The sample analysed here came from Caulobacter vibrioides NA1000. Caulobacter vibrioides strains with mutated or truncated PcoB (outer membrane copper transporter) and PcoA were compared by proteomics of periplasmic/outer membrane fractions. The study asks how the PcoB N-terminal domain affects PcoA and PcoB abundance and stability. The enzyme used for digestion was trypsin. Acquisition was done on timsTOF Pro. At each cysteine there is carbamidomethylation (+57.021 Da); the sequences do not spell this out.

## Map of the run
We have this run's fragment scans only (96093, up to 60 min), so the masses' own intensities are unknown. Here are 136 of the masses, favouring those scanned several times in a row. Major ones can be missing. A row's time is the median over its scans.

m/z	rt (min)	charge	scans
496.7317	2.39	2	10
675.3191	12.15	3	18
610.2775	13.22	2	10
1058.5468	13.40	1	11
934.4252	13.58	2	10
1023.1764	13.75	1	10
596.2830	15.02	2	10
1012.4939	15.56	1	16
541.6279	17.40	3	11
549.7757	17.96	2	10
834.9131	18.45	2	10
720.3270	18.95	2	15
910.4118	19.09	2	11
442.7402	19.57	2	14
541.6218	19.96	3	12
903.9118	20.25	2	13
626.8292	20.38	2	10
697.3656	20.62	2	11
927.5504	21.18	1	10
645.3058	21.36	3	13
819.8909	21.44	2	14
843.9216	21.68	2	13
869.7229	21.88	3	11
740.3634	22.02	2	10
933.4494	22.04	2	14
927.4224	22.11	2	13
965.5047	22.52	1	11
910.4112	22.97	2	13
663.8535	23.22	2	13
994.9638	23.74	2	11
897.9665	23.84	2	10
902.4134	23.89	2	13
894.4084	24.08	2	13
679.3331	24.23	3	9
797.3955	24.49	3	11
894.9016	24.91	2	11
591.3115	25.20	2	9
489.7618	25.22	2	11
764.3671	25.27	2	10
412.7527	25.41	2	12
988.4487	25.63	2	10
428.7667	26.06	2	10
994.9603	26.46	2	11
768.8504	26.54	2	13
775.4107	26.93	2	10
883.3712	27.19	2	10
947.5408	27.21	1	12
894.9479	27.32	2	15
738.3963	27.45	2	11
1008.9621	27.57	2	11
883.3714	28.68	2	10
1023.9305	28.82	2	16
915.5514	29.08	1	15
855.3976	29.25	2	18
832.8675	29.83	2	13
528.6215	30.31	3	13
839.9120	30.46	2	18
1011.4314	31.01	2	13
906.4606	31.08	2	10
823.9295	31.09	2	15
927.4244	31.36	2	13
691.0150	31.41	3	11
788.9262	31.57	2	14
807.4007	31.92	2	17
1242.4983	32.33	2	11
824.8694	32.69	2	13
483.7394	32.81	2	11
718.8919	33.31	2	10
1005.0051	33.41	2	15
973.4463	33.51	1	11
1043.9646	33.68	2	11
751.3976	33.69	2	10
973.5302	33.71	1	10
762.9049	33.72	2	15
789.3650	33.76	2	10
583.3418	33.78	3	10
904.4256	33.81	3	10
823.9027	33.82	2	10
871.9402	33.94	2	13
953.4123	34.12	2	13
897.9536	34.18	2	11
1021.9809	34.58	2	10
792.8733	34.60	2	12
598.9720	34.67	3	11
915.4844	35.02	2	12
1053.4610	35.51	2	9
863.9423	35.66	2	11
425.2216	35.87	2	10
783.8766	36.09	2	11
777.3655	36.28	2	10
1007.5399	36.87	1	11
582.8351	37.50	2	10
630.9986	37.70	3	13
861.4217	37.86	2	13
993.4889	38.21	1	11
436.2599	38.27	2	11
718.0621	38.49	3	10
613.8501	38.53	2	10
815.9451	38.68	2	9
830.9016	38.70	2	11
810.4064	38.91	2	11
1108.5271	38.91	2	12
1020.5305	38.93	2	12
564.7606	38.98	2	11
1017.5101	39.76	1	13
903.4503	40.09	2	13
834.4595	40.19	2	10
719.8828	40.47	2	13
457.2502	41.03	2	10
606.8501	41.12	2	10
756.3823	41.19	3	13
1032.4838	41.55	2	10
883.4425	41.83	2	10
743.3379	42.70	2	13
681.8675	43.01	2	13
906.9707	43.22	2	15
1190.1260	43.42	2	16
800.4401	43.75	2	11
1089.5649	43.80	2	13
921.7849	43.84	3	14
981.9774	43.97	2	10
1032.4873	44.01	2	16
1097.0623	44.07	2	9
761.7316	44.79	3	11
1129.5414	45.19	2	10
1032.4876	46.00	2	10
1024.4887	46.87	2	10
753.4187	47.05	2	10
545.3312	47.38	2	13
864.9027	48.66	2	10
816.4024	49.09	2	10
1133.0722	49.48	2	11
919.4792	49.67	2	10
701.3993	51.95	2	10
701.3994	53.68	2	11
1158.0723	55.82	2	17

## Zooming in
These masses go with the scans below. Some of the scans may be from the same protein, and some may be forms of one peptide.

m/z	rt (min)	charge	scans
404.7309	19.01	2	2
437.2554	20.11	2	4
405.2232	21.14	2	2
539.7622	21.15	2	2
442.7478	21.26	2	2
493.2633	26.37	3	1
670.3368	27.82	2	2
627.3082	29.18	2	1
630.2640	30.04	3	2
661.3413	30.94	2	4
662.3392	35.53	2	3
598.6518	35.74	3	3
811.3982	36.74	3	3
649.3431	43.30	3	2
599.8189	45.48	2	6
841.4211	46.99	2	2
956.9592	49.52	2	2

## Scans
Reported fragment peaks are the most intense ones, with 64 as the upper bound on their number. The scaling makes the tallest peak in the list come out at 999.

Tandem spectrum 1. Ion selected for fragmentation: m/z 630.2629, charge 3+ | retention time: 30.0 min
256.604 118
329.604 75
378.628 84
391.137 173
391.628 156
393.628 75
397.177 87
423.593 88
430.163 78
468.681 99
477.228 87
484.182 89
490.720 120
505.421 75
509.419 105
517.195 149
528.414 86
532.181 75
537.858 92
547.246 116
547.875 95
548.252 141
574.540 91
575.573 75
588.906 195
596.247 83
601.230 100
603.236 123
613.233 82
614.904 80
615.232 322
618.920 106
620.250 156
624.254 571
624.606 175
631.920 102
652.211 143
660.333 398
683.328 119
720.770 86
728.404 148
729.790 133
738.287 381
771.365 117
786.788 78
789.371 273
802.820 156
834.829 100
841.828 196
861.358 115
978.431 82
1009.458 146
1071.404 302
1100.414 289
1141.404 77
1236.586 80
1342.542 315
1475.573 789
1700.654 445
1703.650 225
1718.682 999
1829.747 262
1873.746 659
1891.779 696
Candidate: unidentified

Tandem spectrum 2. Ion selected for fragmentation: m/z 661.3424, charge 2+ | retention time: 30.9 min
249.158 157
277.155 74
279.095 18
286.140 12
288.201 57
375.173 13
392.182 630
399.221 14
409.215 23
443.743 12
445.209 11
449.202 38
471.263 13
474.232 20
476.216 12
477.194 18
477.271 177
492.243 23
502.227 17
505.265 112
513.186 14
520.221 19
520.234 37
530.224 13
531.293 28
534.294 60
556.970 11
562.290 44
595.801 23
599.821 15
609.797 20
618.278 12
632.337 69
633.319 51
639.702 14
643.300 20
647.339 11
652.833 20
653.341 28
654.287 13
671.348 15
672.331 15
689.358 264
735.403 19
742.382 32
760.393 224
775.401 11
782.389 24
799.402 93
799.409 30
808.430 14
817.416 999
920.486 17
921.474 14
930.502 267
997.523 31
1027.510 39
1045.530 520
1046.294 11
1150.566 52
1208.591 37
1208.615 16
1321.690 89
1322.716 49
Candidate: LYDIGAGTNEIR
Reliability: 0.99
Protein: Isovaleryl-CoA dehydrogenase, mitochondrial (CCNA_02254, A0A0H3C9D3)
Peak labels:
249.158 157 a2+
277.155 74 b2+
279.095 18 int YD
286.140 12 int DIG
288.201 57 y2+
375.173 13 unassigned
392.182 630 b3+
399.221 14 unassigned
409.215 23 y8++
443.743 12 unassigned
445.209 11 unassigned
449.202 38 int YDIG
471.263 13 unassigned
474.232 20 unassigned
476.216 12 unassigned
477.194 18 unassigned
477.271 177 a4+
492.243 23 unassigned
502.227 17 unassigned
505.265 112 b4+
513.186 14 unassigned
520.221 19 unassigned
520.234 37 unassigned
530.224 13 unassigned
531.293 28 y4+
534.294 60 a5+
556.970 11 unassigned
562.290 44 b5+
595.801 23 y11-H2O++
599.821 15 unassigned
609.797 20 unassigned
618.278 12 unassigned
632.337 69 y5+
633.319 51 b6+
639.702 14 unassigned
643.300 20 unassigned
647.339 11 unassigned
652.833 20 parent-NH3++
653.341 28 parent-NH3++ isotope
654.287 13 unassigned
671.348 15 y6-H2O+
672.331 15 b7-H2O+
689.358 264 y6+
735.403 19 unassigned
742.382 32 y7-H2O+
760.393 224 y7+
775.401 11 unassigned
782.389 24 unassigned
799.402 93 y8-H2O+
799.409 30 unassigned
808.430 14 unassigned
817.416 999 y8+
920.486 17 unassigned
921.474 14 unassigned
930.502 267 y9+
997.523 31 unassigned
1027.510 39 y10-H2O+
1045.530 520 y10+
1046.294 11 unassigned
1150.566 52 unassigned
1208.591 37 y11+
1208.615 16 unassigned
1321.690 89 unassigned
1322.716 49 unassigned

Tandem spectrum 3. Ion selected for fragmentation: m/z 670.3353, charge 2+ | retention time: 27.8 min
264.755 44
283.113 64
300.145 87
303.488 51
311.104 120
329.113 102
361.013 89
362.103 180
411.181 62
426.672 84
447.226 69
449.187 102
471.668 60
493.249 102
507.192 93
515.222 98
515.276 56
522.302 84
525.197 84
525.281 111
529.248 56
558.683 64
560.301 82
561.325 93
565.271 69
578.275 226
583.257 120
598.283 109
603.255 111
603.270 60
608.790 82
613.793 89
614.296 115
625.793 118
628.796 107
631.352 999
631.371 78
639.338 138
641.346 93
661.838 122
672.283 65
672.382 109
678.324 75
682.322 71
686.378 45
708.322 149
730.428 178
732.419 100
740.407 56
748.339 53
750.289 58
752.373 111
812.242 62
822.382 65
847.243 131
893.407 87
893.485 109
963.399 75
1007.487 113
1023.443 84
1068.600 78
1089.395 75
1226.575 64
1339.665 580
Candidate: IADM[Oxidation]YVALNSAR
Reliability: 0.99
Protein: Isovaleryl-CoA dehydrogenase, mitochondrial (CCNA_02254, A0A0H3C9D3)
Peak labels:
264.755 44 unassigned
283.113 64 unassigned
300.145 87 unassigned
303.488 51 unassigned
311.104 120 unassigned
329.113 102 unassigned
361.013 89 unassigned
362.103 180 unassigned
411.181 62 unassigned
426.672 84 unassigned
447.226 69 y4+
449.187 102 unassigned
471.668 60 unassigned
493.249 102 unassigned
507.192 93 unassigned
515.222 98 unassigned
515.276 56 unassigned
522.302 84 unassigned
525.197 84 int DM[Oxidation]YV
525.281 111 unassigned
529.248 56 unassigned
558.683 64 unassigned
560.301 82 unassigned
561.325 93 unassigned
565.271 69 unassigned
578.275 226 y10++
583.257 120 unassigned
598.283 109 unassigned
603.255 111 unassigned
603.270 60 unassigned
608.790 82 unassigned
613.793 89 y11++
614.296 115 y11++ isotope
625.793 118 unassigned
628.796 107 unassigned
631.352 999 y6+
631.371 78 unassigned
639.338 138 unassigned
641.346 93 unassigned
661.838 122 unassigned
672.283 65 unassigned
672.382 109 unassigned
678.324 75 unassigned
682.322 71 unassigned
686.378 45 unassigned
708.322 149 unassigned
730.428 178 y7+
732.419 100 unassigned
740.407 56 unassigned
748.339 53 unassigned
750.289 58 unassigned
752.373 111 unassigned
812.242 62 unassigned
822.382 65 unassigned
847.243 131 unassigned
893.407 87 unassigned
893.485 109 y8+
963.399 75 unassigned
1007.487 113 b9+
1023.443 84 unassigned
1068.600 78 unassigned
1089.395 75 unassigned
1226.575 64 y11+
1339.665 580 parent+

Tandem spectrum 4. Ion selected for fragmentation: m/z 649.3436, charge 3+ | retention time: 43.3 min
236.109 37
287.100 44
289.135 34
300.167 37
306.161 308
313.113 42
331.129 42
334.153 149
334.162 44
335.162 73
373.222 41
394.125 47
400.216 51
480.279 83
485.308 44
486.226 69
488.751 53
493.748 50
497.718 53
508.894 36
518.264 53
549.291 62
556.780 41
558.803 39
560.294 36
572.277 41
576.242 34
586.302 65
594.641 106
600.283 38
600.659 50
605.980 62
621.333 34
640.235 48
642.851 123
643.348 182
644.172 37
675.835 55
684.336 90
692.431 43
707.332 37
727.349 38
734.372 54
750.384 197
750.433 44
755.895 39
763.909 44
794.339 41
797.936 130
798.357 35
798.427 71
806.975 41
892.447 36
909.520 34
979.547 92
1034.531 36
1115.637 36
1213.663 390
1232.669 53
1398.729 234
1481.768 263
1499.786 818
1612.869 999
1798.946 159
Candidate: FWITNAPHADTLVVYAK
Reliability: 0.99
Protein: Isovaleryl-CoA dehydrogenase, mitochondrial (CCNA_02254, A0A0H3C9D3)
Peak labels:
236.109 37 unassigned
287.100 44 unassigned
289.135 34 unassigned
300.167 37 int WI
306.161 308 a2+
313.113 42 unassigned
331.129 42 unassigned
334.153 149 b2+
334.162 44 unassigned
335.162 73 unassigned
373.222 41 unassigned
394.125 47 unassigned
400.216 51 int ITNA
480.279 83 y4+
485.308 44 unassigned
486.226 69 unassigned
488.751 53 unassigned
493.748 50 unassigned
497.718 53 unassigned
508.894 36 unassigned
518.264 53 unassigned
549.291 62 unassigned
556.780 41 unassigned
558.803 39 y10++
560.294 36 unassigned
572.277 41 unassigned
576.242 34 unassigned
586.302 65 unassigned
594.641 106 unassigned
600.283 38 unassigned
600.659 50 unassigned
605.980 62 unassigned
621.333 34 unassigned
640.235 48 unassigned
642.851 123 y12++
643.348 182 parent-H2O+++
644.172 37 unassigned
675.835 55 b12-NH3++
684.336 90 b12++
692.431 43 y6+
707.332 37 unassigned
727.349 38 unassigned
734.372 54 unassigned
750.384 197 y14++
750.433 44 unassigned
755.895 39 unassigned
763.909 44 unassigned
794.339 41 unassigned
797.936 130 y15-H2O++
798.357 35 unassigned
798.427 71 y15-NH3++
806.975 41 unassigned
892.447 36 unassigned
909.520 34 unassigned
979.547 92 y9+
1034.531 36 unassigned
1115.637 36 unassigned
1213.663 390 y11+
1232.669 53 unassigned
1398.729 234 y13+
1481.768 263 y14-H2O+
1499.786 818 y14+
1612.869 999 y15+
1798.946 159 y16+

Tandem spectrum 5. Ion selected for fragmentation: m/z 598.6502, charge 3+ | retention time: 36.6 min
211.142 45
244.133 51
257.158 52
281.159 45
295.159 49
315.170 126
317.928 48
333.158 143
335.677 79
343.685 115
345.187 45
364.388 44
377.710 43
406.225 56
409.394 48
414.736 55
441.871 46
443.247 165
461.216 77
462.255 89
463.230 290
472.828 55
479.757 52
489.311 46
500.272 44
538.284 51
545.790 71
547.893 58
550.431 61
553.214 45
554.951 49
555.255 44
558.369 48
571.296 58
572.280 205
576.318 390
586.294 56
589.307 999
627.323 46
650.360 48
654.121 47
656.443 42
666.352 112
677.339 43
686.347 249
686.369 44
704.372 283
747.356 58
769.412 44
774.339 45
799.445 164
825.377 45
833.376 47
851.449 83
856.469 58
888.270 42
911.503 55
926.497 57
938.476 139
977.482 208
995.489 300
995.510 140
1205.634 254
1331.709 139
Candidate: KQFGQPIGSFQLMQGK
Reliability: 0.99
Protein: Isovaleryl-CoA dehydrogenase, mitochondrial (CCNA_02254, A0A0H3C9D3)
Peak labels:
211.142 45 unassigned
244.133 51 unassigned
257.158 52 b2+
281.159 45 unassigned
295.159 49 b5++
315.170 126 y3-NH3+
317.928 48 unassigned
333.158 143 int QFG
335.677 79 unassigned
343.685 115 b6++
345.187 45 unassigned
364.388 44 unassigned
377.710 43 unassigned
406.225 56 unassigned
409.394 48 unassigned
414.736 55 unassigned
441.871 46 unassigned
443.247 165 b4-H2O+
461.216 77 int QFGQ
462.255 89 unassigned
463.230 290 y4+
472.828 55 unassigned
479.757 52 unassigned
489.311 46 unassigned
500.272 44 unassigned
538.284 51 unassigned
545.790 71 b10++
547.893 58 unassigned
550.431 61 unassigned
553.214 45 unassigned
554.951 49 unassigned
555.255 44 unassigned
558.369 48 unassigned
571.296 58 b5-H2O+
572.280 205 b5-NH3+
576.318 390 y5+
586.294 56 unassigned
589.307 999 b5+
627.323 46 unassigned
650.360 48 unassigned
654.121 47 unassigned
656.443 42 unassigned
666.352 112 b12++
677.339 43 unassigned
686.347 249 unassigned
686.369 44 b6+
704.372 283 y6+
747.356 58 unassigned
769.412 44 unassigned
774.339 45 unassigned
799.445 164 b7+
825.377 45 unassigned
833.376 47 unassigned
851.449 83 y7+
856.469 58 b8+
888.270 42 unassigned
911.503 55 unassigned
926.497 57 unassigned
938.476 139 y8+
977.482 208 y9-H2O+
995.489 300 y9+
995.510 140 unassigned
1205.634 254 y11+
1331.709 139 b12+

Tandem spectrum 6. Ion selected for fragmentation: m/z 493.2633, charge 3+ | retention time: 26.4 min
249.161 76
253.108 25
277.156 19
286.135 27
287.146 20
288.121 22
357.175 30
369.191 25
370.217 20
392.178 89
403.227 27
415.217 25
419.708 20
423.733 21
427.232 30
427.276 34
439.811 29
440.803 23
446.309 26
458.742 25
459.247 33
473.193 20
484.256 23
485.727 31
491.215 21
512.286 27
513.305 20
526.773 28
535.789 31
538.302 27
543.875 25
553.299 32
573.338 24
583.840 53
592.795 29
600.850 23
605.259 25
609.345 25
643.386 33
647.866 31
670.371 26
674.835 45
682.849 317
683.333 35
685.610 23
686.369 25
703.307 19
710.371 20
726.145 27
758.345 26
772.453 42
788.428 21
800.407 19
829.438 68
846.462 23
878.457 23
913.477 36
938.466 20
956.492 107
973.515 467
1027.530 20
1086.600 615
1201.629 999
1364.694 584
Relative to scan 2, this peptide measures about 156.10 Da heavier. Recurring here: that scan's b2+ and b3+. Shifted by that mass: that scan's y5+ to 788.428 (y6+ here), y8+ to 973.515 (y9+ here), y9+ to 1086.600 (y10+ here), y10+ to 1201.629 (y11+ here), y11+ to 1364.694 (y12+ here).
Candidate: LYDIGAGTNEIRR
Reliability: 0.99
Protein: Isovaleryl-CoA dehydrogenase, mitochondrial (CCNA_02254, A0A0H3C9D3)
Peak labels:
249.161 76 a2+
253.108 25 unassigned
277.156 19 b2+
286.135 27 unassigned
287.146 20 unassigned
288.121 22 unassigned
357.175 30 int NEI
369.191 25 unassigned
370.217 20 unassigned
392.178 89 b3+
403.227 27 unassigned
415.217 25 unassigned
419.708 20 unassigned
423.733 21 unassigned
427.232 30 unassigned
427.276 34 y3-NH3+
439.811 29 unassigned
440.803 23 unassigned
446.309 26 unassigned
458.742 25 unassigned
459.247 33 unassigned
473.193 20 unassigned
484.256 23 unassigned
485.727 31 unassigned
491.215 21 unassigned
512.286 27 unassigned
513.305 20 unassigned
526.773 28 unassigned
535.789 31 unassigned
538.302 27 unassigned
543.875 25 unassigned
553.299 32 unassigned
573.338 24 y4+
583.840 53 unassigned
592.795 29 y11-NH3++
600.850 23 unassigned
605.259 25 unassigned
609.345 25 unassigned
643.386 33 unassigned
647.866 31 unassigned
670.371 26 y5-NH3+
674.835 45 unassigned
682.849 317 y12++
683.333 35 unassigned
685.610 23 unassigned
686.369 25 unassigned
703.307 19 unassigned
710.371 20 unassigned
726.145 27 unassigned
758.345 26 unassigned
772.453 42 unassigned
788.428 21 y6+
800.407 19 unassigned
829.438 68 unassigned
846.462 23 unassigned
878.457 23 unassigned
913.477 36 unassigned
938.466 20 unassigned
956.492 107 y9-NH3+
973.515 467 y9+
1027.530 20 unassigned
1086.600 615 y10+
1201.629 999 y11+
1364.694 584 y12+

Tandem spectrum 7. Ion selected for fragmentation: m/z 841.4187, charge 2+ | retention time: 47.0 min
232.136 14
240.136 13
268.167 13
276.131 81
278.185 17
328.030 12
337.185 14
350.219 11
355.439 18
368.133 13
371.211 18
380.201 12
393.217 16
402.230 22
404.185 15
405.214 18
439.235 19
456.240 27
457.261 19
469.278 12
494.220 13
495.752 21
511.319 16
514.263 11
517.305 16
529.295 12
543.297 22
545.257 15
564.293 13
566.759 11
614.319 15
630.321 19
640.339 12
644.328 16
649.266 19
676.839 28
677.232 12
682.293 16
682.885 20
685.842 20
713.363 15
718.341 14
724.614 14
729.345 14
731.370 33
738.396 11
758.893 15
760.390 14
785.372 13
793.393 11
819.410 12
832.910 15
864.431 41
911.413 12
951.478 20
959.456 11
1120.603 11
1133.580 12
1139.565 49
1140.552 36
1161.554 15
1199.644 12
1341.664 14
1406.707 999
Candidate: FQPGLSTSADWVFAR
Reliability: 0.50
Peak labels:
232.136 14 unassigned
240.136 13 unassigned
268.167 13 int PGL
276.131 81 b2+
278.185 17 unassigned
328.030 12 unassigned
337.185 14 unassigned
350.219 11 unassigned
355.439 18 unassigned
368.133 13 unassigned
371.211 18 unassigned
380.201 12 unassigned
393.217 16 y3+
402.230 22 unassigned
404.185 15 unassigned
405.214 18 unassigned
439.235 19 unassigned
456.240 27 int PGLST
457.261 19 unassigned
469.278 12 unassigned
494.220 13 unassigned
495.752 21 unassigned
511.319 16 unassigned
514.263 11 unassigned
517.305 16 unassigned
529.295 12 unassigned
543.297 22 b5+
545.257 15 unassigned
564.293 13 unassigned
566.759 11 unassigned
614.319 15 unassigned
630.321 19 b6+
640.339 12 unassigned
644.328 16 unassigned
649.266 19 unassigned
676.839 28 unassigned
677.232 12 unassigned
682.293 16 unassigned
682.885 20 unassigned
685.842 20 unassigned
713.363 15 b7-H2O+
718.341 14 unassigned
724.614 14 unassigned
729.345 14 unassigned
731.370 33 b7+
738.396 11 unassigned
758.893 15 y14-H2O++
760.390 14 unassigned
785.372 13 unassigned
793.393 11 y6+
819.410 12 unassigned
832.910 15 parent-NH3++
864.431 41 y7+
911.413 12 unassigned
951.478 20 y8+
959.456 11 unassigned
1120.603 11 unassigned
1133.580 12 unassigned
1139.565 49 y10+
1140.552 36 unassigned
1161.554 15 unassigned
1199.644 12 unassigned
1341.664 14 unassigned
1406.707 999 y13+

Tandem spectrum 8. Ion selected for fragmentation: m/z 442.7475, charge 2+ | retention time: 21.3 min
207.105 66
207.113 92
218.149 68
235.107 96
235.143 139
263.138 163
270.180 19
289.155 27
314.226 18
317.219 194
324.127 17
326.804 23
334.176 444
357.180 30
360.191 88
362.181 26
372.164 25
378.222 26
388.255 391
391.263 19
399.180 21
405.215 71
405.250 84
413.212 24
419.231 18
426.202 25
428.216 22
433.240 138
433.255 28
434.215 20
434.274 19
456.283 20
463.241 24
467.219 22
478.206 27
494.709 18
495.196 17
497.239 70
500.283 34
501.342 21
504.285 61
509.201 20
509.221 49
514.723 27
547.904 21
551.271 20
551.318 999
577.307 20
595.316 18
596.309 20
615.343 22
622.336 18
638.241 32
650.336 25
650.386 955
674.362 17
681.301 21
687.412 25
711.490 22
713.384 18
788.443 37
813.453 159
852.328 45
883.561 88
Candidate: AYVYAVAK
Reliability: 0.99
Protein: Isovaleryl-CoA dehydrogenase, mitochondrial (CCNA_02254, A0A0H3C9D3)
Peak labels:
207.105 66 unassigned
207.113 92 a2+
218.149 68 y2+
235.107 96 b2+
235.143 139 int YV-CO
263.138 163 int YV
270.180 19 unassigned
289.155 27 unassigned
314.226 18 unassigned
317.219 194 y3+
324.127 17 unassigned
326.804 23 unassigned
334.176 444 b3+
357.180 30 unassigned
360.191 88 unassigned
362.181 26 unassigned
372.164 25 unassigned
378.222 26 unassigned
388.255 391 y4+
391.263 19 unassigned
399.180 21 unassigned
405.215 71 int YAVA
405.250 84 unassigned
413.212 24 unassigned
419.231 18 unassigned
426.202 25 int YVY
428.216 22 unassigned
433.240 138 unassigned
433.255 28 unassigned
434.215 20 unassigned
434.274 19 unassigned
456.283 20 unassigned
463.241 24 unassigned
467.219 22 unassigned
478.206 27 unassigned
494.709 18 unassigned
495.196 17 unassigned
497.239 70 b4+
500.283 34 unassigned
501.342 21 unassigned
504.285 61 unassigned
509.201 20 unassigned
509.221 49 unassigned
514.723 27 unassigned
547.904 21 unassigned
551.271 20 unassigned
551.318 999 y5+
577.307 20 unassigned
595.316 18 unassigned
596.309 20 unassigned
615.343 22 unassigned
622.336 18 unassigned
638.241 32 unassigned
650.336 25 unassigned
650.386 955 y6+
674.362 17 unassigned
681.301 21 unassigned
687.412 25 unassigned
711.490 22 unassigned
713.384 18 unassigned
788.443 37 unassigned
813.453 159 y7+
852.328 45 unassigned
883.561 88 unassigned

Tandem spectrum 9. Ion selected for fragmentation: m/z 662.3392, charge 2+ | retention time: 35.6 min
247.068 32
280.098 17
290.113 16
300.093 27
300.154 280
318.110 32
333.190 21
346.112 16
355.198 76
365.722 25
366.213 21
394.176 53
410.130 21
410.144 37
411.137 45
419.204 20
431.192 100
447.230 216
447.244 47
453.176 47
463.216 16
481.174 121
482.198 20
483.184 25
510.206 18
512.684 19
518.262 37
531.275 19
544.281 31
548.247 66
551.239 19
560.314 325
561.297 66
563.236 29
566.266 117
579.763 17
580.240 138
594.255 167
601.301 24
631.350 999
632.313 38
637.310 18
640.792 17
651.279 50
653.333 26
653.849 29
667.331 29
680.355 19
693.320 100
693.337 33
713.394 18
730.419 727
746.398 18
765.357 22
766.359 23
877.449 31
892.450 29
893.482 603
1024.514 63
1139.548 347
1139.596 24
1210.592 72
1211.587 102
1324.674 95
Compared with scan 3, this peptide measures about 15.99 Da lighter. Shared peaks include that scan's y4+, y6+, y7+ and y8+. Moved by the same mass: scan 3's y11+ to 1210.592.
Candidate: IADMYVALNSAR
Reliability: 0.99
Protein: Isovaleryl-CoA dehydrogenase, mitochondrial (CCNA_02254, A0A0H3C9D3)
Peak labels:
247.068 32 unassigned
280.098 17 unassigned
290.113 16 unassigned
300.093 27 unassigned
300.154 280 b3+
318.110 32 int ADM
333.190 21 y3+
346.112 16 unassigned
355.198 76 unassigned
365.722 25 unassigned
366.213 21 unassigned
394.176 53 int MYV
410.130 21 unassigned
410.144 37 unassigned
411.137 45 unassigned
419.204 20 unassigned
431.192 100 b4+
447.230 216 y4+
447.244 47 y8++
453.176 47 unassigned
463.216 16 unassigned
481.174 121 int ADMY
482.198 20 unassigned
483.184 25 unassigned
510.206 18 unassigned
512.684 19 unassigned
518.262 37 unassigned
531.275 19 unassigned
544.281 31 unassigned
548.247 66 unassigned
551.239 19 unassigned
560.314 325 y5+
561.297 66 unassigned
563.236 29 unassigned
566.266 117 a5+
579.763 17 unassigned
580.240 138 unassigned
594.255 167 b5+
601.301 24 unassigned
631.350 999 y6+
632.313 38 unassigned
637.310 18 unassigned
640.792 17 unassigned
651.279 50 unassigned
653.333 26 parent-H2O++
653.849 29 unassigned
667.331 29 unassigned
680.355 19 unassigned
693.320 100 b6+
693.337 33 unassigned
713.394 18 y7-NH3+
730.419 727 y7+
746.398 18 unassigned
765.357 22 unassigned
766.359 23 unassigned
877.449 31 b8+
892.450 29 unassigned
893.482 603 y8+
1024.514 63 y9+
1139.548 347 y10+
1139.596 24 unassigned
1210.592 72 y11+
1211.587 102 y11+ isotope
1324.674 95 unassigned

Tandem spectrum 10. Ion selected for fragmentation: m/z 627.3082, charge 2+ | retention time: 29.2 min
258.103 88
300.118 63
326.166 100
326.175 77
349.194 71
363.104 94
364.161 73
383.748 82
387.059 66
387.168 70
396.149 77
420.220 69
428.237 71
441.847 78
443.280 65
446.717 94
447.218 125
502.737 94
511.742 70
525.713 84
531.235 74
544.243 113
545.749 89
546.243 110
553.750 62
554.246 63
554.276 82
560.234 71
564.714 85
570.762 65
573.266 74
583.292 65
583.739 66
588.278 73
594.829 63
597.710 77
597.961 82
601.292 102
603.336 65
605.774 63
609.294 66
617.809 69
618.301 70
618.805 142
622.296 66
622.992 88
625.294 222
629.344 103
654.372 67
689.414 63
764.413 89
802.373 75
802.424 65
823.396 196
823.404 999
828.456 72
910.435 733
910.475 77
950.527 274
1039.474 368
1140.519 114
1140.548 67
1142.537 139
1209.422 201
Candidate: LTESPTFEAMK
Reliability: 0.99
Protein: Major facilitator superfamily transporter (CCNA_00025, A0A0H3C3L7)
Peak labels:
258.103 88 unassigned
300.118 63 unassigned
326.166 100 unassigned
326.175 77 b3-H2O+
349.194 71 y3+
363.104 94 unassigned
364.161 73 unassigned
383.748 82 unassigned
387.059 66 unassigned
387.168 70 unassigned
396.149 77 unassigned
420.220 69 unassigned
428.237 71 unassigned
441.847 78 unassigned
443.280 65 unassigned
446.717 94 y8-H2O++
447.218 125 unassigned
502.737 94 unassigned
511.742 70 unassigned
525.713 84 unassigned
531.235 74 unassigned
544.243 113 unassigned
545.749 89 unassigned
546.243 110 unassigned
553.750 62 unassigned
554.246 63 unassigned
554.276 82 unassigned
560.234 71 unassigned
564.714 85 unassigned
570.762 65 y10++
573.266 74 unassigned
583.292 65 unassigned
583.739 66 unassigned
588.278 73 unassigned
594.829 63 unassigned
597.710 77 unassigned
597.961 82 unassigned
601.292 102 unassigned
603.336 65 unassigned
605.774 63 unassigned
609.294 66 unassigned
617.809 69 unassigned
618.301 70 parent-H2O++
618.805 142 parent-NH3++
622.296 66 unassigned
622.992 88 unassigned
625.294 222 y5+
629.344 103 unassigned
654.372 67 unassigned
689.414 63 unassigned
764.413 89 unassigned
802.373 75 unassigned
802.424 65 unassigned
823.396 196 unassigned
823.404 999 y7+
828.456 72 unassigned
910.435 733 y8+
910.475 77 unassigned
950.527 274 unassigned
1039.474 368 y9+
1140.519 114 y10+
1140.548 67 unassigned
1142.537 139 unassigned
1209.422 201 unassigned

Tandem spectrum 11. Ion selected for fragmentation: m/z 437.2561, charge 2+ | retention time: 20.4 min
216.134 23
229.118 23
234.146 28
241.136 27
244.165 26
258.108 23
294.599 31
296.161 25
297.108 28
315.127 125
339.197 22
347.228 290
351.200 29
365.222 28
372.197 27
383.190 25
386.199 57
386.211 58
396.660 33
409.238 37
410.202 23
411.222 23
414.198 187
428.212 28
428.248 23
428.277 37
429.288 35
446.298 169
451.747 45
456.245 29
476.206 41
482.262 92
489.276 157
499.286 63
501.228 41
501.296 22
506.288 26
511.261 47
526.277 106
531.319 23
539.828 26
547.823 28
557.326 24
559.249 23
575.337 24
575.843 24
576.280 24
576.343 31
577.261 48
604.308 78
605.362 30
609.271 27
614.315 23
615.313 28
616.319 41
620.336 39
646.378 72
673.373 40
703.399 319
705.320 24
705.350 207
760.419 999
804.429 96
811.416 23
Candidate: IGGAEVLSK
Reliability: 0.99
Protein: Major facilitator superfamily transporter (CCNA_00025, A0A0H3C3L7)
Peak labels:
216.134 23 y2-H2O+
229.118 23 int EV
234.146 28 y2+
241.136 27 unassigned
244.165 26 unassigned
258.108 23 int GAE
294.599 31 unassigned
296.161 25 unassigned
297.108 28 unassigned
315.127 125 unassigned
339.197 22 unassigned
347.228 290 y3+
351.200 29 unassigned
365.222 28 unassigned
372.197 27 y8-NH3++
383.190 25 unassigned
386.199 57 unassigned
386.211 58 unassigned
396.660 33 unassigned
409.238 37 unassigned
410.202 23 b5-H2O+
411.222 23 unassigned
414.198 187 unassigned
428.212 28 b5+
428.248 23 parent-H2O++
428.277 37 unassigned
429.288 35 unassigned
446.298 169 y4+
451.747 45 unassigned
456.245 29 unassigned
476.206 41 unassigned
482.262 92 unassigned
489.276 157 unassigned
499.286 63 unassigned
501.228 41 unassigned
501.296 22 unassigned
506.288 26 unassigned
511.261 47 unassigned
526.277 106 unassigned
531.319 23 unassigned
539.828 26 unassigned
547.823 28 unassigned
557.326 24 y5-H2O+
559.249 23 unassigned
575.337 24 y5+
575.843 24 unassigned
576.280 24 unassigned
576.343 31 unassigned
577.261 48 unassigned
604.308 78 unassigned
605.362 30 unassigned
609.271 27 unassigned
614.315 23 unassigned
615.313 28 unassigned
616.319 41 unassigned
620.336 39 unassigned
646.378 72 y6+
673.373 40 unassigned
703.399 319 y7+
705.320 24 unassigned
705.350 207 unassigned
760.419 999 y8+
804.429 96 unassigned
811.416 23 unassigned

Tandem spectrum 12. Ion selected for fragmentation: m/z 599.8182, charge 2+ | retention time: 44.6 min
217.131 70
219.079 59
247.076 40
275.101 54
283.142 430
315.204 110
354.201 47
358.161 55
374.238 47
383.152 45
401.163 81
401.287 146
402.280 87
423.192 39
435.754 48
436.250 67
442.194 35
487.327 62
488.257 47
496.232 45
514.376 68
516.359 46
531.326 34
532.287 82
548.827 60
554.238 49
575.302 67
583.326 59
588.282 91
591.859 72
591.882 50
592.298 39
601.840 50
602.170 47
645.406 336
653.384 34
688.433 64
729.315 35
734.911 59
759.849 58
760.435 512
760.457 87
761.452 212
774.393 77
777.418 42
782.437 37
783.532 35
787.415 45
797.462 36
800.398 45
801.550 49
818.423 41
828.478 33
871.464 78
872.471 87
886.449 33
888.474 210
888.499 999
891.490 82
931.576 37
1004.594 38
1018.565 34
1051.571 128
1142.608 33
Candidate: FYQDMLLIR
Reliability: 0.99
Protein: Pyruvate dehydrogenase E1 component subunit alpha (pdhA, A0A0H3C8U6)
Peak labels:
217.131 70 unassigned
219.079 59 int DM-CO
247.076 40 int DM
275.101 54 unassigned
283.142 430 a2+
315.204 110 unassigned
354.201 47 unassigned
358.161 55 unassigned
374.238 47 unassigned
383.152 45 unassigned
401.163 81 unassigned
401.287 146 y3+
402.280 87 unassigned
423.192 39 unassigned
435.754 48 y7-H2O++
436.250 67 unassigned
442.194 35 unassigned
487.327 62 unassigned
488.257 47 unassigned
496.232 45 unassigned
514.376 68 y4+
516.359 46 unassigned
531.326 34 unassigned
532.287 82 unassigned
548.827 60 unassigned
554.238 49 unassigned
575.302 67 unassigned
583.326 59 unassigned
588.282 91 unassigned
591.859 72 unassigned
591.882 50 unassigned
592.298 39 unassigned
601.840 50 unassigned
602.170 47 unassigned
645.406 336 y5+
653.384 34 unassigned
688.433 64 unassigned
729.315 35 unassigned
734.911 59 unassigned
759.849 58 unassigned
760.435 512 y6+
760.457 87 unassigned
761.452 212 unassigned
774.393 77 unassigned
777.418 42 unassigned
782.437 37 unassigned
783.532 35 unassigned
787.415 45 unassigned
797.462 36 unassigned
800.398 45 unassigned
801.550 49 unassigned
818.423 41 unassigned
828.478 33 unassigned
871.464 78 y7-NH3+
872.471 87 y7-NH3+ isotope
886.449 33 unassigned
888.474 210 unassigned
888.499 999 y7+
891.490 82 unassigned
931.576 37 unassigned
1004.594 38 unassigned
1018.565 34 unassigned
1051.571 128 y8+
1142.608 33 unassigned

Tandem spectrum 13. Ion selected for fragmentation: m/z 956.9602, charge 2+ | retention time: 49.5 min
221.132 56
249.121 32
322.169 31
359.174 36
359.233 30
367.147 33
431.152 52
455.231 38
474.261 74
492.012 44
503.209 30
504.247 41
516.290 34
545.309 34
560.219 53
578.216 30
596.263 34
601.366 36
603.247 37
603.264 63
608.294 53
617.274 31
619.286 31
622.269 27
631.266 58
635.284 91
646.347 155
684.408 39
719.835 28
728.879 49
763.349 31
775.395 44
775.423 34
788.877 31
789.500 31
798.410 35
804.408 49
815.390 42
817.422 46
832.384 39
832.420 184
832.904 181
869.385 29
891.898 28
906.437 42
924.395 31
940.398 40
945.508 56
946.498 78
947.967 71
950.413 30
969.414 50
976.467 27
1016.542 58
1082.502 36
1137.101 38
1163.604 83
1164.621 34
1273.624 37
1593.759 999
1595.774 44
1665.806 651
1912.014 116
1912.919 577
Candidate: TFAPSMDFALGETADAIR
Reliability: 0.99
Protein: Isovaleryl-CoA dehydrogenase, mitochondrial (CCNA_02254, A0A0H3C9D3)
Peak labels:
221.132 56 a2+
249.121 32 b2+
322.169 31 unassigned
359.174 36 unassigned
359.233 30 y3+
367.147 33 unassigned
431.152 52 unassigned
455.231 38 unassigned
474.261 74 y4+
492.012 44 unassigned
503.209 30 unassigned
504.247 41 b5+
516.290 34 unassigned
545.309 34 y5+
560.219 53 unassigned
578.216 30 unassigned
596.263 34 unassigned
601.366 36 unassigned
603.247 37 unassigned
603.264 63 unassigned
608.294 53 unassigned
617.274 31 b6-H2O+
619.286 31 unassigned
622.269 27 unassigned
631.266 58 unassigned
635.284 91 b6+
646.347 155 y6+
684.408 39 unassigned
719.835 28 unassigned
728.879 49 unassigned
763.349 31 unassigned
775.395 44 y7+
775.423 34 unassigned
788.877 31 y15-NH3++
789.500 31 unassigned
798.410 35 unassigned
804.408 49 unassigned
815.390 42 y8-NH3+
817.422 46 unassigned
832.384 39 unassigned
832.420 184 y8+
832.904 181 y16++
869.385 29 unassigned
891.898 28 unassigned
906.437 42 y17++
924.395 31 unassigned
940.398 40 unassigned
945.508 56 y9+
946.498 78 unassigned
947.967 71 parent-H2O++
950.413 30 b9-H2O+
969.414 50 unassigned
976.467 27 unassigned
1016.542 58 y10+
1082.502 36 unassigned
1137.101 38 unassigned
1163.604 83 y11+
1164.621 34 unassigned
1273.624 37 unassigned
1593.759 999 y15+
1595.774 44 unassigned
1665.806 651 unassigned
1912.014 116 unassigned
1912.919 577 parent+

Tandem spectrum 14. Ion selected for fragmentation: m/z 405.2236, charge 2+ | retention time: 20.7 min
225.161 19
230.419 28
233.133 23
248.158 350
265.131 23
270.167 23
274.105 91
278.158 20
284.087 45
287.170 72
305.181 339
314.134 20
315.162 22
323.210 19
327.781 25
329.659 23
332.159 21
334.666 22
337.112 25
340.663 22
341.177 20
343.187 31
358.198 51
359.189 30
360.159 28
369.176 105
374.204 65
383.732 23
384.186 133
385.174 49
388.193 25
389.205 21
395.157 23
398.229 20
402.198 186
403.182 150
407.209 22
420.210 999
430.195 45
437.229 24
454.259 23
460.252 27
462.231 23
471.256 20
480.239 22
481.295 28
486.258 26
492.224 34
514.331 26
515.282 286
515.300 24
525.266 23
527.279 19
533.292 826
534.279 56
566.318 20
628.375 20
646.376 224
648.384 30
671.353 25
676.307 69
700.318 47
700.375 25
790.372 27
Candidate: YILN[Deamidated]GTK
Reliability: 0.99
Protein: Isovaleryl-CoA dehydrogenase, mitochondrial (CCNA_02254, A0A0H3C9D3)
Peak labels:
225.161 19 unassigned
230.419 28 unassigned
233.133 23 unassigned
248.158 350 y2+
265.131 23 unassigned
270.167 23 unassigned
274.105 91 int N[Deamidated]GT
278.158 20 unassigned
284.087 45 unassigned
287.170 72 y3-H2O+
305.181 339 y3+
314.134 20 unassigned
315.162 22 unassigned
323.210 19 unassigned
327.781 25 unassigned
329.659 23 unassigned
332.159 21 unassigned
334.666 22 unassigned
337.112 25 unassigned
340.663 22 unassigned
341.177 20 unassigned
343.187 31 unassigned
358.198 51 unassigned
359.189 30 unassigned
360.159 28 unassigned
369.176 105 unassigned
374.204 65 unassigned
383.732 23 unassigned
384.186 133 unassigned
385.174 49 unassigned
388.193 25 unassigned
389.205 21 unassigned
395.157 23 unassigned
398.229 20 unassigned
402.198 186 y4-H2O+
403.182 150 y4-NH3+
407.209 22 unassigned
420.210 999 y4+
430.195 45 unassigned
437.229 24 unassigned
454.259 23 unassigned
460.252 27 unassigned
462.231 23 unassigned
471.256 20 unassigned
480.239 22 unassigned
481.295 28 unassigned
486.258 26 unassigned
492.224 34 unassigned
514.331 26 unassigned
515.282 286 y5-H2O+
515.300 24 unassigned
525.266 23 unassigned
527.279 19 unassigned
533.292 826 y5+
534.279 56 unassigned
566.318 20 unassigned
628.375 20 unassigned
646.376 224 y6+
648.384 30 unassigned
671.353 25 unassigned
676.307 69 unassigned
700.318 47 unassigned
700.375 25 unassigned
790.372 27 unassigned

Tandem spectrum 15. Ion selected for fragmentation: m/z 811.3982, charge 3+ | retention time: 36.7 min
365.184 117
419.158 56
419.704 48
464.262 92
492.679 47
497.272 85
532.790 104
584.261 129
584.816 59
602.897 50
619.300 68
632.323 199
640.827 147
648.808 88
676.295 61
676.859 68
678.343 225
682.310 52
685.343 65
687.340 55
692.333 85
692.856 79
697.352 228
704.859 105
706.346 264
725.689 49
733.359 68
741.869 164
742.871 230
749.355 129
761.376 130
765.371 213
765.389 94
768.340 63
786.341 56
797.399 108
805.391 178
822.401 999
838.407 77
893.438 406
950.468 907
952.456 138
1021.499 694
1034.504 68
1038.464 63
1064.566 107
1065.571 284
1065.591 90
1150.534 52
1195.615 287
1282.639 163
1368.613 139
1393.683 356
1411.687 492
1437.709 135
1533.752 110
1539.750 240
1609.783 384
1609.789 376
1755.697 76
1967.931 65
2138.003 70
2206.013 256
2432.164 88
Candidate: LISGEHVGSLAMSEAGAGSDVVSMK
Reliability: 0.99
Protein: Isovaleryl-CoA dehydrogenase, mitochondrial (CCNA_02254, A0A0H3C9D3)
Peak labels:
365.184 117 y3+
419.158 56 int AMSE
419.704 48 unassigned
464.262 92 y4+
492.679 47 unassigned
497.272 85 b10++
532.790 104 b11++
584.261 129 unassigned
584.816 59 unassigned
602.897 50 unassigned
619.300 68 unassigned
632.323 199 unassigned
640.827 147 unassigned
648.808 88 unassigned
676.295 61 y14-NH3++
676.859 68 unassigned
678.343 225 y6+
682.310 52 unassigned
685.343 65 unassigned
687.340 55 unassigned
692.333 85 unassigned
692.856 79 unassigned
697.352 228 b14-H2O++
704.859 105 unassigned
706.346 264 b14++
725.689 49 unassigned
733.359 68 unassigned
741.869 164 b15++
742.871 230 unassigned
749.355 129 unassigned
761.376 130 b16-H2O++
765.371 213 unassigned
765.389 94 y7+
768.340 63 unassigned
786.341 56 unassigned
797.399 108 unassigned
805.391 178 parent-H2O+++
822.401 999 y8+
838.407 77 unassigned
893.438 406 y9+
950.468 907 y10+
952.456 138 unassigned
1021.499 694 y11+
1034.504 68 b22++
1038.464 63 unassigned
1064.566 107 b11+
1065.571 284 unassigned
1065.591 90 unassigned
1150.534 52 y12+
1195.615 287 b12+
1282.639 163 b13+
1368.613 139 y14+
1393.683 356 b14-H2O+
1411.687 492 b14+
1437.709 135 unassigned
1533.752 110 unassigned
1539.750 240 b16+
1609.783 384 unassigned
1609.789 376 unassigned
1755.697 76 unassigned
1967.931 65 unassigned
2138.003 70 unassigned
2206.013 256 y23+
2432.164 88 parent+

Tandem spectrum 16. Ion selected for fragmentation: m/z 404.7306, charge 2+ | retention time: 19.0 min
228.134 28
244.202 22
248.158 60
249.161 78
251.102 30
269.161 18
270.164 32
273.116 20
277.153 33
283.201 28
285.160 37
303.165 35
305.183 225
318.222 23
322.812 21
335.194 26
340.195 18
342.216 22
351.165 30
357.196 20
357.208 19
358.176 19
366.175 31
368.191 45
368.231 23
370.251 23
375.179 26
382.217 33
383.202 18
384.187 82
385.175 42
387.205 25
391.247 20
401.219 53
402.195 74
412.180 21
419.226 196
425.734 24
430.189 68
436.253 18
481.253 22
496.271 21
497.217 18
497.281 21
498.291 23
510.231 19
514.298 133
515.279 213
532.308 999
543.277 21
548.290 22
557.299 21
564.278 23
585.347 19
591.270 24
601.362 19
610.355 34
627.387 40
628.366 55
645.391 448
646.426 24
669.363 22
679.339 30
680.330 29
Relative to scan 14, this peptide measures about 0.99 Da lighter. Recurring here: that scan's y2+ and y3+. Shifted by that mass: that scan's y4+ to 419.226, y5+ to 532.308, y6+ to 645.391.
Candidate: YILNGTK
Reliability: 0.99
Protein: Isovaleryl-CoA dehydrogenase, mitochondrial (CCNA_02254, A0A0H3C9D3)
Peak labels:
228.134 28 int LN
244.202 22 unassigned
248.158 60 y2+
249.161 78 a2+
251.102 30 unassigned
269.161 18 unassigned
270.164 32 unassigned
273.116 20 int NGT
277.153 33 b2+
283.201 28 unassigned
285.160 37 unassigned
303.165 35 unassigned
305.183 225 y3+
318.222 23 unassigned
322.812 21 unassigned
335.194 26 unassigned
340.195 18 unassigned
342.216 22 unassigned
351.165 30 unassigned
357.196 20 unassigned
357.208 19 unassigned
358.176 19 unassigned
366.175 31 unassigned
368.191 45 unassigned
368.231 23 unassigned
370.251 23 unassigned
375.179 26 unassigned
382.217 33 unassigned
383.202 18 unassigned
384.187 82 unassigned
385.175 42 unassigned
387.205 25 unassigned
391.247 20 unassigned
401.219 53 y4-H2O+
402.195 74 y4-NH3+
412.180 21 unassigned
419.226 196 y4+
425.734 24 unassigned
430.189 68 unassigned
436.253 18 unassigned
481.253 22 unassigned
496.271 21 unassigned
497.217 18 unassigned
497.281 21 unassigned
498.291 23 unassigned
510.231 19 unassigned
514.298 133 y5-H2O+
515.279 213 y5-NH3+
532.308 999 y5+
543.277 21 unassigned
548.290 22 unassigned
557.299 21 unassigned
564.278 23 unassigned
585.347 19 unassigned
591.270 24 unassigned
601.362 19 unassigned
610.355 34 unassigned
627.387 40 y6-H2O+
628.366 55 y6-NH3+
645.391 448 y6+
646.426 24 unassigned
669.363 22 unassigned
679.339 30 unassigned
680.330 29 unassigned

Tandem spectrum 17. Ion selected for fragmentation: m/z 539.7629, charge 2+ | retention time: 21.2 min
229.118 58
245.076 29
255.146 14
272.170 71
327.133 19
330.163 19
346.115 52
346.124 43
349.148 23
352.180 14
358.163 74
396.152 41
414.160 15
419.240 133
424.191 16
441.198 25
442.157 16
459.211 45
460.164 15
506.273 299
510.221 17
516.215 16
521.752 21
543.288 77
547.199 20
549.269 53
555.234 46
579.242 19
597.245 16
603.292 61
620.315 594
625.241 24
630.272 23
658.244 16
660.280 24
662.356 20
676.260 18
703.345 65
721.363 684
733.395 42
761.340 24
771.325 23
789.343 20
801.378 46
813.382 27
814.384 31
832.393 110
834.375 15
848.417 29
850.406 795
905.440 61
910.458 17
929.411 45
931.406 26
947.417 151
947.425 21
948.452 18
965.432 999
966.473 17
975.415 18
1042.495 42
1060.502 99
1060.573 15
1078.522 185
Candidate: IDETNSFPR
Reliability: 0.99
Protein: Isovaleryl-CoA dehydrogenase, mitochondrial (CCNA_02254, A0A0H3C9D3)
Peak labels:
229.118 58 b2+
245.076 29 int DE
255.146 14 y2-NH3+
272.170 71 y2+
327.133 19 unassigned
330.163 19 a3+
346.115 52 unassigned
346.124 43 int DET
349.148 23 int NSF
352.180 14 y6-H2O++
358.163 74 b3+
396.152 41 unassigned
414.160 15 unassigned
419.240 133 y3+
424.191 16 unassigned
441.198 25 b4-H2O+
442.157 16 unassigned
459.211 45 b4+
460.164 15 int DETN
506.273 299 y4+
510.221 17 unassigned
516.215 16 unassigned
521.752 21 unassigned
543.288 77 unassigned
547.199 20 unassigned
549.269 53 unassigned
555.234 46 unassigned
579.242 19 unassigned
597.245 16 unassigned
603.292 61 y5-NH3+
620.315 594 y5+
625.241 24 unassigned
630.272 23 unassigned
658.244 16 unassigned
660.280 24 b6+
662.356 20 unassigned
676.260 18 unassigned
703.345 65 y6-H2O+
721.363 684 y6+
733.395 42 unassigned
761.340 24 unassigned
771.325 23 unassigned
789.343 20 b7-H2O+
801.378 46 unassigned
813.382 27 unassigned
814.384 31 unassigned
832.393 110 y7-H2O+
834.375 15 unassigned
848.417 29 unassigned
850.406 795 y7+
905.440 61 unassigned
910.458 17 unassigned
929.411 45 unassigned
931.406 26 unassigned
947.417 151 unassigned
947.425 21 y8-H2O+
948.452 18 unassigned
965.432 999 y8+
966.473 17 unassigned
975.415 18 unassigned
1042.495 42 unassigned
1060.502 99 unassigned
1060.573 15 unassigned
1078.522 185 parent+

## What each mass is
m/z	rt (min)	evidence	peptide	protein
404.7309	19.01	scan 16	YILNGTK	Isovaleryl-CoA dehydrogenase, mitochondrial (A0A0H3C9D3)
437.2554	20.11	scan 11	IGGAEVLSK	Major facilitator superfamily transporter (A0A0H3C3L7)
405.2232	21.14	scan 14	YILN[Deamidated]GTK	Isovaleryl-CoA dehydrogenase, mitochondrial (A0A0H3C9D3)
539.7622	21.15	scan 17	IDETNSFPR	Isovaleryl-CoA dehydrogenase, mitochondrial (A0A0H3C9D3)
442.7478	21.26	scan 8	AYVYAVAK	Isovaleryl-CoA dehydrogenase, mitochondrial (A0A0H3C9D3)
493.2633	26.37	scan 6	LYDIGAGTNEIRR	Isovaleryl-CoA dehydrogenase, mitochondrial (A0A0H3C9D3)
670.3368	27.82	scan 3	IADM[Oxidation]YVALNSAR	Isovaleryl-CoA dehydrogenase, mitochondrial (A0A0H3C9D3)
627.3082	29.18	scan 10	LTESPTFEAMK	Major facilitator superfamily transporter (A0A0H3C3L7)
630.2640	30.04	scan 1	not assigned	-
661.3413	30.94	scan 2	LYDIGAGTNEIR	Isovaleryl-CoA dehydrogenase, mitochondrial (A0A0H3C9D3)
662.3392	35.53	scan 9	IADMYVALNSAR	Isovaleryl-CoA dehydrogenase, mitochondrial (A0A0H3C9D3)
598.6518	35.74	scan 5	KQFGQPIGSFQLMQGK	Isovaleryl-CoA dehydrogenase, mitochondrial (A0A0H3C9D3)
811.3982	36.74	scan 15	LISGEHVGSLAMSEAGAGSDVVSMK	Isovaleryl-CoA dehydrogenase, mitochondrial (A0A0H3C9D3)
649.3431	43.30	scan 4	FWITNAPHADTLVVYAK	Isovaleryl-CoA dehydrogenase, mitochondrial (A0A0H3C9D3)
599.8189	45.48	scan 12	FYQDMLLIR	pdhA
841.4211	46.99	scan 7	FQPGLSTSADWVFAR (uncertain)	-
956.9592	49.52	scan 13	TFAPSMDFALGETADAIR	Isovaleryl-CoA dehydrogenase, mitochondrial (A0A0H3C9D3)

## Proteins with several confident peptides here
- Scans 2, 3, 4, 5, 6, 8, 9, 13, 14, 15, 16 and 17: 10 peptides of Isovaleryl-CoA dehydrogenase, mitochondrial (CCNA_02254, A0A0H3C9D3). These scans cover residues 4-21, 39-47, 122-146, 156-179, 275-310 and 364-376 of its 386 residues.
- Scans 10 and 11: 2 peptides of Major facilitator superfamily transporter (CCNA_00025, A0A0H3C3L7). These scans cover residues 213-223 and 403-411 of its 550 residues.